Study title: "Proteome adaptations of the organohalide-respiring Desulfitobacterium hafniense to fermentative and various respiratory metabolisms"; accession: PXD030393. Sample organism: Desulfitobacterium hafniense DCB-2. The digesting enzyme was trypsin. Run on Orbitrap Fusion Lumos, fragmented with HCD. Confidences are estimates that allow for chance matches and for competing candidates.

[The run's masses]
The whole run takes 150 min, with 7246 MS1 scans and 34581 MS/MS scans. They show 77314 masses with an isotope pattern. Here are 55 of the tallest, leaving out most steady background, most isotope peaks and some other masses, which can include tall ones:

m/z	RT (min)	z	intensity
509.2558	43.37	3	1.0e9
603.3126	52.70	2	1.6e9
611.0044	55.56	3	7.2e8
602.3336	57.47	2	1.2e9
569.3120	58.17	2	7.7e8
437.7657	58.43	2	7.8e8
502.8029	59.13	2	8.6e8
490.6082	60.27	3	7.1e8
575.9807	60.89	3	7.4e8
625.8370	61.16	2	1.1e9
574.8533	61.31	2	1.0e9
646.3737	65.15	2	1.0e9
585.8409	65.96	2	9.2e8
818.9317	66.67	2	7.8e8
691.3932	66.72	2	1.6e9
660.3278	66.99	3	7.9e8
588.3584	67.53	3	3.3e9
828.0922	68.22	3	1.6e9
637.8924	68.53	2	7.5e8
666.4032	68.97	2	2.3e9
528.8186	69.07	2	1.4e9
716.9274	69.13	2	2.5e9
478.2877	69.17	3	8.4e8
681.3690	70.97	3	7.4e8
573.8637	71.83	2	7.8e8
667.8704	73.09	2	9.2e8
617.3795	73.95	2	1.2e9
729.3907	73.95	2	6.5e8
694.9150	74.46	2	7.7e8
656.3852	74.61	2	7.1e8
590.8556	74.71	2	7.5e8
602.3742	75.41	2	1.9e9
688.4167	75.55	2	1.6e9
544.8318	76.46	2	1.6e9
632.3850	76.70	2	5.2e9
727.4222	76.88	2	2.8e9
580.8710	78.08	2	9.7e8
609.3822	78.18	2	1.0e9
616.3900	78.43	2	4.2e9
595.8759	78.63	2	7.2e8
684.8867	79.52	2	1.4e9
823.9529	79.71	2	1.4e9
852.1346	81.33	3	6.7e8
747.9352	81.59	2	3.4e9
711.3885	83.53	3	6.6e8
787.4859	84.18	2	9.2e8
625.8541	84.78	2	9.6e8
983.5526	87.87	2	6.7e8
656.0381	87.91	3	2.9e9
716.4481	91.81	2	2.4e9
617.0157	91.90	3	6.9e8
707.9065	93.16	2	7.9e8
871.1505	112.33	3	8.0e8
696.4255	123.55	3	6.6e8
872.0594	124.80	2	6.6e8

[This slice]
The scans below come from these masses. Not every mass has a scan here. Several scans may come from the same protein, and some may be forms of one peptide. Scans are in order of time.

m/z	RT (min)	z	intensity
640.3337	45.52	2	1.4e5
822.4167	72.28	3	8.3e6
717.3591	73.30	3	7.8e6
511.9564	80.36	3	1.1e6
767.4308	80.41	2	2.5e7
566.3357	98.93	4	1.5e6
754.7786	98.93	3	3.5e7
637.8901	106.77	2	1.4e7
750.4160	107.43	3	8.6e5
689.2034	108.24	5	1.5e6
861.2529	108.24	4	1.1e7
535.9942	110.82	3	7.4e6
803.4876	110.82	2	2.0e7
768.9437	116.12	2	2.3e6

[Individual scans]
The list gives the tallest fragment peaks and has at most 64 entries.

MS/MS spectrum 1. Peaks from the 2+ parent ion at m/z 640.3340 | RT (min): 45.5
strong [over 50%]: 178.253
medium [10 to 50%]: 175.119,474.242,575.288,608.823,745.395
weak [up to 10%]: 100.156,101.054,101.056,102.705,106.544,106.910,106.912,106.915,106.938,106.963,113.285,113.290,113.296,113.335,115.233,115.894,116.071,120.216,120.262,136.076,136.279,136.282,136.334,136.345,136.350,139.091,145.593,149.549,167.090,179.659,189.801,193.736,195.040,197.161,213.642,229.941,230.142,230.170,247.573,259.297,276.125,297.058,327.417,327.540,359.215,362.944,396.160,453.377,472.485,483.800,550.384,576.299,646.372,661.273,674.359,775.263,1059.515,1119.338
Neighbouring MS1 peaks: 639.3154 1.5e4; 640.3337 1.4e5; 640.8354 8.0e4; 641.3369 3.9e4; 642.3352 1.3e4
Peaks accounted for: 175.119 = y1 +R, 359.215 = b1 +(tmt)-E, 474.242 = b2 +D, 575.288 = b3 +T, 674.359 = b4 +V, 745.395 = b5 +A, 230.170 = tag ion
Suggested sequence: (tmt)-EDTVAVM(ox)NR (65%)
From: 5-nitroimidazole antibiotic resistance protein (DSY3640, Q24RB3), if the peptide is right

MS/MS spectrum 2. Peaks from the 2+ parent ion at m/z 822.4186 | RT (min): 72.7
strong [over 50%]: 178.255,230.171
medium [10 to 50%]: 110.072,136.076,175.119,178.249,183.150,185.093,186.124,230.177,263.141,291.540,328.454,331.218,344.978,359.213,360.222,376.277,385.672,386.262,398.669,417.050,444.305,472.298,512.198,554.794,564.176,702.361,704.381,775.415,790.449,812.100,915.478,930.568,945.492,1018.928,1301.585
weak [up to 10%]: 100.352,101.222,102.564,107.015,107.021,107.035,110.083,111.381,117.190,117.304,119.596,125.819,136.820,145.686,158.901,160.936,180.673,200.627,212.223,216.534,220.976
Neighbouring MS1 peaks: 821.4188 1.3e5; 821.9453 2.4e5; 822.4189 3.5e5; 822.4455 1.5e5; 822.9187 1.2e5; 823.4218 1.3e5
Peaks accounted for: none made
Suggested sequence: none found

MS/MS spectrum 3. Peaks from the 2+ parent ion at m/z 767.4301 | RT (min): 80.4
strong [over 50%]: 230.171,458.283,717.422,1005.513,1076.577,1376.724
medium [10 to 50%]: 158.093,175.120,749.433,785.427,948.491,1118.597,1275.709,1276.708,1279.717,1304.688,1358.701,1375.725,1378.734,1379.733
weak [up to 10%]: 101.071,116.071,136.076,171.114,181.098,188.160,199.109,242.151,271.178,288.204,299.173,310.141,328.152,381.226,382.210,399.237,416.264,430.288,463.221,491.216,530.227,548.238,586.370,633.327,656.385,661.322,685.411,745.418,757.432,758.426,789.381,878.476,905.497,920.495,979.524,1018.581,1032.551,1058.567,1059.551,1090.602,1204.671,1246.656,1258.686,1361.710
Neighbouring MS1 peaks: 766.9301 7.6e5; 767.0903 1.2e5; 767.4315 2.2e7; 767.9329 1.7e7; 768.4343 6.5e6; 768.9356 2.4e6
Peaks accounted for: 175.120 = y1 +R, 288.204 = y2 +L, 416.264 = y3 +Q, 586.370 = y5 +GI, 749.433 = y6 +Y, 878.476 = y7 +E, 979.524 = y8 +T, 1076.577 = y9 +P, 458.283 = b1 +(tmt)-K(succ), 656.385 = b3 +PT, 785.427 = b4 +E, 948.491 = b5 +Y, 1005.513 = b6 +G, 1118.597 = b7 +I, 1246.656 = b8 +Q, 158.093 = y1-NH3, 271.178 = y2-NH3, 399.237 = y3-NH3, 1058.567 = y9-H2O, 1059.551 = y9-NH3, 430.288 = a1, 757.432 = a4, 920.495 = a5, 1090.602 = a7, 758.426 = parent-H2O²⁺, 171.114 = internal GI, 181.098 = internal PT-H2O, 199.109 = internal PT, 242.151 = internal IQ, 299.173 = internal GIQ, 310.141 = internal PTE-H2O, 328.152 = internal PTE, 463.221 = internal EYGI, 491.216 = internal PTEY, 548.238 = internal PTEYG, 661.322 = internal PTEYGI, 101.071 = immonium Q, 136.076 = immonium Y, 230.171 = tag ion
Suggested sequence: (tmt)-K(succ)PTEYGIQLR (90%)
From: Small ribosomal subunit protein uS4 (rpsD, B8G1Z3)

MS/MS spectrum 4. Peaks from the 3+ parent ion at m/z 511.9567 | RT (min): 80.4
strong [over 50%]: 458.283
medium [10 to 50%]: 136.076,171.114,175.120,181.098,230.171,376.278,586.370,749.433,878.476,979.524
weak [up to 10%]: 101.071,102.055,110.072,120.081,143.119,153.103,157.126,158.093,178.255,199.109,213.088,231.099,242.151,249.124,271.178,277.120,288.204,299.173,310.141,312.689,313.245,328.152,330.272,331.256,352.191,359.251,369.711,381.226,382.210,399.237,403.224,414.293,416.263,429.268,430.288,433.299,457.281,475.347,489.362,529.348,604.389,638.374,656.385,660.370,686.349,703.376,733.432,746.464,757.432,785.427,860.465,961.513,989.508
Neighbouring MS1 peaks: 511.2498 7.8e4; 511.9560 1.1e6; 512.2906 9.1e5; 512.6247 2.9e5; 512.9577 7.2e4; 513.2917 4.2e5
Same neutral mass as scan 3, in a different charge state and at about the same time. Recurring here: scan 3's b4, y1, y2, y3, y5, y6, y7 and y8.
Peaks accounted for: 175.120 = y1 +R, 288.204 = y2 +L, 416.263 = y3 +Q, 529.348 = y4 +I, 586.370 = y5 +G, 749.433 = y6 +Y, 878.476 = y7 +E, 979.524 = y8 +T, 458.283 = b1 +(tmt)-K(succ), 656.385 = b3 +PT, 785.427 = b4 +E, 158.093 = y1-NH3, 271.178 = y2-NH3, 399.237 = y3-NH3, 860.465 = y7-H2O, 961.513 = y8-H2O, 638.374 = b3-H2O, 430.288 = a1, 757.432 = a4, 143.119 = internal GI-CO, 171.114 = internal GI, 181.098 = internal PT-H2O, 199.109 = internal PT, 213.088 = internal TE-H2O, 231.099 = internal TE, 242.151 = internal IQ, 299.173 = internal GIQ, 310.141 = internal PTE-H2O, 328.152 = internal PTE, 101.071 = immonium Q, 102.055 = immonium E, 136.076 = immonium Y, 230.171 = tag ion
Suggested sequence: (tmt)-K(succ)PTEYGIQLR (90%)
From: Small ribosomal subunit protein uS4 (rpsD, B8G1Z3)

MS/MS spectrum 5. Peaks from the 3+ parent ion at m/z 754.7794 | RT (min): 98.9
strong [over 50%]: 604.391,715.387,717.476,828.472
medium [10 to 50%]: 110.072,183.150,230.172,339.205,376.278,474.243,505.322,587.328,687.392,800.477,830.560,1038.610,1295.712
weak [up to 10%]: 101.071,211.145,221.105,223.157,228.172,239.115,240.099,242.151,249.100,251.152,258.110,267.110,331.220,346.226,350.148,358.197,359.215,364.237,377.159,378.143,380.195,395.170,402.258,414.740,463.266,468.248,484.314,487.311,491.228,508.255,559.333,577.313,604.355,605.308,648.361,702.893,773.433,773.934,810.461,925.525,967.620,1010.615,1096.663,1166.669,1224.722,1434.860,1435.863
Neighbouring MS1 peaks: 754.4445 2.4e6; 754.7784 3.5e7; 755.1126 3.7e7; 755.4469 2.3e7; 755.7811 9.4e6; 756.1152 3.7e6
Peaks accounted for: 376.278 = y1 +K(tmt), 505.322 = y2 +E, 604.391 = y3 +V, 717.476 = y4 +I, 830.560 = y5 +L, 967.620 = y6 +H, 484.314 = y6²⁺, 1096.663 = y7 +E, 1224.722 = y8 +Q, 1434.860 = y10 +PI, 359.215 = b1 +(tmt)-E, 474.243 = b2 +D, 587.328 = b3 +I, 715.387 = b4 +Q, 828.472 = b5 +L, 925.525 = b6 +P, 1038.610 = b7 +I, 1166.669 = b8 +Q, 1295.712 = b9 +E, 773.433 = b11²⁺ +HL, 487.311 = y2-H2O, 604.355 = y8-NH3²⁺, 810.461 = b5-H2O, 331.220 = a1, 559.333 = a3, 687.392 = a4, 800.477 = a5, 1010.615 = a7, 183.150 = internal LP-CO, 211.145 = internal LP, 223.157 = internal HL-CO, 239.115 = internal EH-CO, 240.099 = internal QE-H2O, 242.151 = internal IQ, 249.100 = internal EH-H2O, 251.152 = internal HL, 258.110 = internal QE, 267.110 = internal EH, 339.205 = internal QLP, 364.237 = internal HLI, 377.159 = internal QEH-H2O, 380.195 = internal EHL, 395.170 = internal QEH, 468.248 = internal PIQE, 508.255 = internal IQEH, 605.308 = internal PIQEH, 101.071 = immonium Q, 110.072 = immonium H, 230.172 = tag ion, 773.934 = b11²⁺ iso1, 1435.863 = y10 iso1
Suggested sequence: (tmt)-EDIQLPIQEHLIVEK(tmt) (99%)
From: Small ribosomal subunit protein uS4 (rpsD, B8G1Z3)

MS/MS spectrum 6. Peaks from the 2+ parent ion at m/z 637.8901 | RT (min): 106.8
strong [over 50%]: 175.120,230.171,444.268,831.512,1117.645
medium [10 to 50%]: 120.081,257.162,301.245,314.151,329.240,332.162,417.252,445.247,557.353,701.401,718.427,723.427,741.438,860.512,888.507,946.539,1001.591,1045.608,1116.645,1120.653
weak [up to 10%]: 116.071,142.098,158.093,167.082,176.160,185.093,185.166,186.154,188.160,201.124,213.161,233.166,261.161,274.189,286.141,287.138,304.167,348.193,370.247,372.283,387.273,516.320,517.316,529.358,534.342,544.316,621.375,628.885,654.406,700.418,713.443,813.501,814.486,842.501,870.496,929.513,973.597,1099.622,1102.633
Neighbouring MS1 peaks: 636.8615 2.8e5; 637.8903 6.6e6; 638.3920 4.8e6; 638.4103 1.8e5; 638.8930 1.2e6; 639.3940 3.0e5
Peaks accounted for: 175.120 = y1 +R, 274.189 = y2 +V, 387.273 = y3 +L, 534.342 = y4 +F, 621.375 = y5 +S, 718.427 = y6 +P, 831.512 = y7 +I, 946.539 = y8 +D, 329.240 = b1 +(tmt)-V, 444.268 = b2 +D, 557.353 = b3 +I, 654.406 = b4 +P, 741.438 = b5 +S, 888.507 = b6 +F, 1001.591 = b7 +L, 158.093 = y1-NH3, 257.162 = y2-NH3, 370.247 = y3-NH3, 517.316 = y4-NH3, 700.418 = y6-H2O, 701.401 = y6-NH3, 813.501 = y7-H2O, 814.486 = y7-NH3, 929.513 = y8-NH3, 723.427 = b5-H2O, 870.496 = b6-H2O, 301.245 = a1, 529.358 = a3, 713.443 = a5, 860.512 = a6, 973.597 = a7, 628.885 = parent-H2O²⁺, 167.082 = internal PS-H2O, 185.093 = internal PS, 185.166 = internal LV-CO, 213.161 = internal LV, 233.166 = internal FL-CO, 261.161 = internal FL, 314.151 = internal PSF-H2O, 332.162 = internal PSF, 348.193 = internal SFL, 445.247 = internal IPSF, 544.316 = internal PSFLV, 120.081 = immonium F, 230.171 = tag ion
Suggested sequence: (tmt)-VDIPSFLVR (99%)
From: Small ribosomal subunit protein uS4 (rpsD, B8G1Z3)

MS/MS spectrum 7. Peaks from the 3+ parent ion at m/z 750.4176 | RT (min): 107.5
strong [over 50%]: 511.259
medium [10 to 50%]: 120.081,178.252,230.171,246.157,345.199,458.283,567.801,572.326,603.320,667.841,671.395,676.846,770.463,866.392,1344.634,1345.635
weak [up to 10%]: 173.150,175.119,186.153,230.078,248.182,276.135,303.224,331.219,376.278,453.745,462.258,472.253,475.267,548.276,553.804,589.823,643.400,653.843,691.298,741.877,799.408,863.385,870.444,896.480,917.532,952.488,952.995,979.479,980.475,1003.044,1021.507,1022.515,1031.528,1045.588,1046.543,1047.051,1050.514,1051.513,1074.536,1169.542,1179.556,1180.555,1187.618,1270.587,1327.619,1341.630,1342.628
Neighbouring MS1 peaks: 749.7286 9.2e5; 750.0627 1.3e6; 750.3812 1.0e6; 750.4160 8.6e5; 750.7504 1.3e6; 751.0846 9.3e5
Peaks accounted for: 175.119 = y1 +R, 246.157 = y2 +A, 472.253 = y4 +PE, 896.480 = y16²⁺, 458.283 = b2 +(tmt)-LD, 572.326 = b3 +N, 671.395 = b4 +V, 770.463 = b5 +V, 917.532 = b6 +F, 1045.588 = b7 +Q, 799.408 = y7-NH3, 870.444 = y8-NH3, 1074.536 = y10-NH3, 1187.618 = y11-NH3, 643.400 = a4, 276.135 = internal GFA, 120.081 = immonium F, 230.171 = tag ion
Suggested sequence: (tmt)-LDNVVFQLGFATSRPEAR (99%)
From: Small ribosomal subunit protein uS4 (rpsD, B8G1Z3)

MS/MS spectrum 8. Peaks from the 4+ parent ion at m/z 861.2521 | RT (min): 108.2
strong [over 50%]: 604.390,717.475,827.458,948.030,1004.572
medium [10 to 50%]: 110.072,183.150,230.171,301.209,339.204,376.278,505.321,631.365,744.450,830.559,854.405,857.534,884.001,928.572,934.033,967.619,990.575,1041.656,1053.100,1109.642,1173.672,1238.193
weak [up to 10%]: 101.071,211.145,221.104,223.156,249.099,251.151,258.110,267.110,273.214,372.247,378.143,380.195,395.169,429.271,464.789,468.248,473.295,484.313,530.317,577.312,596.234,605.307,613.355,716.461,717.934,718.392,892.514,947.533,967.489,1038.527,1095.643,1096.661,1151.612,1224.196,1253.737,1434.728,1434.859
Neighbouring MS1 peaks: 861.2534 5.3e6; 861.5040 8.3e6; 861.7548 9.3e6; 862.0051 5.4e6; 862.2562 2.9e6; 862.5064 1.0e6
Against scan 5, the neutral mass is about 1179.66 Da heavier. The peaks in common include scan 5's y2, y3, y4, y5, y6, y6²⁺, y7 and y10.
Peaks accounted for: 376.278 = y1 +K(tmt), 505.321 = y2 +E, 604.390 = y3 +V, 717.475 = y4 +I, 830.559 = y5 +L, 967.619 = y6 +H, 484.313 = y6²⁺, 1096.661 = y7 +E, 1434.859 = y10 +PIQ, 717.934 = y10²⁺, 990.575 = y24³⁺, 301.209 = b1 +(tmt)-A, 372.247 = b2 +A, 473.295 = b3 +T, 530.317 = b4 +G, 631.365 = b5 +T, 744.450 = b6 +I, 857.534 = b7 +I, 928.572 = b8 +A, 1041.656 = b9 +L, 1253.737 = b11 +PD, 827.458 = b14²⁺ +RED, 884.001 = b15²⁺ +I, 948.030 = b16²⁺ +Q, 1004.572 = b17²⁺ +L, 1053.100 = b18²⁺ +P, 1109.642 = b19²⁺ +I, 1173.672 = b20²⁺ +Q, 1238.193 = b21²⁺ +E, 613.355 = b5-H2O, 273.214 = a1, 183.150 = internal LP-CO, 211.145 = internal LP, 223.156 = internal HL-CO, 249.099 = internal EH-H2O, 251.151 = internal HL, 258.110 = internal QE, 267.110 = internal EH, 339.204 = internal QLP, 380.195 = internal EHL, 395.169 = internal QEH, 468.248 = internal PIQE, 605.307 = internal PIQEH, 718.392 = internal PIQEHL, 101.071 = immonium Q, 110.072 = immonium H, 230.171 = tag ion
Suggested sequence: (tmt)-AATGTIIALPDREDIQLPIQEHLIVEK(tmt) (99%)
From: Small ribosomal subunit protein uS4 (rpsD, B8G1Z3)

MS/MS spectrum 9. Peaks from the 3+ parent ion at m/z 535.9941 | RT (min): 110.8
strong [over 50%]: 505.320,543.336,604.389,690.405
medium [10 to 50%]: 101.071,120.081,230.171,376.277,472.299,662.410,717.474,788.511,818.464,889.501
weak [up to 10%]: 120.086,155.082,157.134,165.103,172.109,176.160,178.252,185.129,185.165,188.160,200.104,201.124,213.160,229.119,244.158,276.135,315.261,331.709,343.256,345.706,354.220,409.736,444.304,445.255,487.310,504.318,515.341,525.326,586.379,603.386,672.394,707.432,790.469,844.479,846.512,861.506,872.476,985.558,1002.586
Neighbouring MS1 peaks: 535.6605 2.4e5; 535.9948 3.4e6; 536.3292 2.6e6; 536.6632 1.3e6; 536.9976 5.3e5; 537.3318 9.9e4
Peaks accounted for: 376.277 = y1 +K(tmt), 505.320 = y2 +E, 604.389 = y3 +V, 717.474 = y4 +L, 788.511 = y5 +A, 343.256 = b1 +(tmt)-L, 472.299 = b2 +E, 543.336 = b3 +A, 690.405 = b4 +F, 818.464 = b5 +Q, 889.501 = b6 +A, 1002.586 = b7 +L, 487.310 = y2-H2O, 244.158 = y2-H2O²⁺, 586.379 = y3-H2O, 525.326 = b3-H2O, 672.394 = b4-H2O, 872.476 = b6-NH3, 985.558 = b7-NH3, 315.261 = a1, 444.304 = a2, 515.341 = a3, 662.410 = a4, 790.469 = a5, 861.506 = a6, 157.134 = internal AL-CO, 172.109 = internal QA-CO, 185.129 = internal AL, 185.165 = internal LV-CO, 200.104 = internal QA, 201.124 = internal VE-CO, 213.160 = internal LV, 229.119 = internal VE, 276.135 = internal FQ, 101.071 = immonium Q, 120.081 = immonium F, 230.171 = tag ion
Suggested sequence: (tmt)-LEAFQALVEK(tmt) (99%)
From: 5-nitroimidazole antibiotic resistance protein (DSY3640, Q24RB3)

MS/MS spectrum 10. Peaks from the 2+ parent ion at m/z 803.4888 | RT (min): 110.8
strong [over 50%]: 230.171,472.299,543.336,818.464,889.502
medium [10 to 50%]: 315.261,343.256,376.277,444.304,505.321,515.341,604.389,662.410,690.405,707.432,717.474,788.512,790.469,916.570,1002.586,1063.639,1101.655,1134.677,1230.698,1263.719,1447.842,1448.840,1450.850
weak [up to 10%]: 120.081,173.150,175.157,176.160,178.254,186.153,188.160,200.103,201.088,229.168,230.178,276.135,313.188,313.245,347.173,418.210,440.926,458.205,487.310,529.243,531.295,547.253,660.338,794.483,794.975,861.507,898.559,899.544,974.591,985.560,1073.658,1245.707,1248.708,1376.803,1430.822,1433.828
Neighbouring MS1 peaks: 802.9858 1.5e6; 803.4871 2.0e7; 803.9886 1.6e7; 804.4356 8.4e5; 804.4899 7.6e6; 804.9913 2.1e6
Same neutral mass as scan 9, at another charge and at about the same time. Recurring here: scan 9's b5, b6, b7, y1, y2, y3, y4 and y5.
Peaks accounted for: 376.277 = y1 +K(tmt), 505.321 = y2 +E, 604.389 = y3 +V, 717.474 = y4 +L, 788.512 = y5 +A, 916.570 = y6 +Q, 1063.639 = y7 +F, 1134.677 = y8 +A, 1263.719 = y9 +E, 343.256 = b1 +(tmt)-L, 472.299 = b2 +E, 543.336 = b3 +A, 690.405 = b4 +F, 818.464 = b5 +Q, 889.502 = b6 +A, 1002.586 = b7 +L, 1101.655 = b8 +V, 1230.698 = b9 +E, 487.310 = y2-H2O, 898.559 = y6-H2O, 899.544 = y6-NH3, 1245.707 = y9-H2O, 985.560 = b7-NH3, 315.261 = a1, 444.304 = a2, 515.341 = a3, 662.410 = a4, 790.469 = a5, 861.507 = a6, 974.591 = a7, 1073.658 = a8, 794.483 = parent-H2O²⁺, 794.975 = parent-NH3²⁺, 200.103 = internal QA, 201.088 = internal EA, 276.135 = internal FQ, 313.188 = internal QAL, 347.173 = internal AFQ, 418.210 = internal AFQA, 120.081 = immonium F, 230.171 = tag ion
Suggested sequence: (tmt)-LEAFQALVEK(tmt) (99%)
From: 5-nitroimidazole antibiotic resistance protein (DSY3640, Q24RB3)

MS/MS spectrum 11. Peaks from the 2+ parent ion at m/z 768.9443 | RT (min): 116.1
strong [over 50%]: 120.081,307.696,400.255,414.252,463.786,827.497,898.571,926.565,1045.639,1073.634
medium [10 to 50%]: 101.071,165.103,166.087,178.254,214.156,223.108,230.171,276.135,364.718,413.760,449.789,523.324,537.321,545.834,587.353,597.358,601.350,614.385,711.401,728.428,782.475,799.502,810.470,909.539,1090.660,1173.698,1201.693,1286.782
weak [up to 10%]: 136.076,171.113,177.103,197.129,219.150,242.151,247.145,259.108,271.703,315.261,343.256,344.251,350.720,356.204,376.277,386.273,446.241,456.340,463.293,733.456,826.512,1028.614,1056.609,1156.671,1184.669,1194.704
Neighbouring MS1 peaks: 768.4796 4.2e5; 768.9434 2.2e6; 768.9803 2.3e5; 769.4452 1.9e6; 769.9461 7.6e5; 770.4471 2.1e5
Peaks accounted for: 166.087 = y1 +F, 223.108 = y2 +G, 386.273 = b1 +(tmt)-R, 614.385 = b3 +LD, 728.428 = b4 +N, 827.497 = b5 +V, 414.252 = b5²⁺, 926.565 = b6 +V, 463.786 = b6²⁺, 1073.634 = b7 +F, 537.321 = b7²⁺, 1201.693 = b8 +Q, 601.350 = b8²⁺, 446.241 = y4-H2O, 597.358 = b3-NH3, 711.401 = b4-NH3, 810.470 = b5-NH3, 909.539 = b6-NH3, 1056.609 = b7-NH3, 1184.669 = b8-NH3, 799.502 = a5, 898.571 = a6, 1045.639 = a7, 1173.698 = a8, 171.113 = internal LG, 214.156 = internal QL-CO, 219.150 = internal VF-CO, 242.151 = internal QL, 247.145 = internal VF, 276.135 = internal FQ, 101.071 = immonium Q, 120.081 = immonium F, 230.171 = tag ion
Suggested sequence: (tmt)-RLDNVVFQLGF (99%)
From: Small ribosomal subunit protein uS4 (rpsD, B8G1Z3)

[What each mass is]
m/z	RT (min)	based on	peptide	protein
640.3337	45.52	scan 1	(tmt)-EDTVAVM(ox)NR (uncertain)	5-nitroimidazole antibiotic resistance protein (Q24RB3), if the peptide is right
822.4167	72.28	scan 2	unknown	-
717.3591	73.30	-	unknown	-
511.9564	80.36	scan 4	(tmt)-K(succ)PTEYGIQLR	rpsD
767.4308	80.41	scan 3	(tmt)-K(succ)PTEYGIQLR	rpsD
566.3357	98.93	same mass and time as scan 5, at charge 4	(tmt)-EDIQLPIQEHLIVEK(tmt)	rpsD
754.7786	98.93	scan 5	(tmt)-EDIQLPIQEHLIVEK(tmt)	rpsD
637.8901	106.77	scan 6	(tmt)-VDIPSFLVR	rpsD
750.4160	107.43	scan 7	(tmt)-LDNVVFQLGFATSRPEAR	rpsD
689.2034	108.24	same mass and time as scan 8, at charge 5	(tmt)-AATGTIIALPDREDIQLPIQEHLIVEK(tmt)	rpsD
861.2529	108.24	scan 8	(tmt)-AATGTIIALPDREDIQLPIQEHLIVEK(tmt)	rpsD
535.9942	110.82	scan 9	(tmt)-LEAFQALVEK(tmt)	5-nitroimidazole antibiotic resistance protein (Q24RB3)
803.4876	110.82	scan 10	(tmt)-LEAFQALVEK(tmt)	5-nitroimidazole antibiotic resistance protein (Q24RB3)
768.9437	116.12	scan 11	(tmt)-RLDNVVFQLGF	rpsD

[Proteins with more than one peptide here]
- Scans 3, 4, 5, 6, 7, 8 and 11: 6 peptides of Small ribosomal subunit protein uS4 (rpsD, B8G1Z3). These scans cover residues 50-59, 100-118, 133-141 and 179-205 of its 208 residues.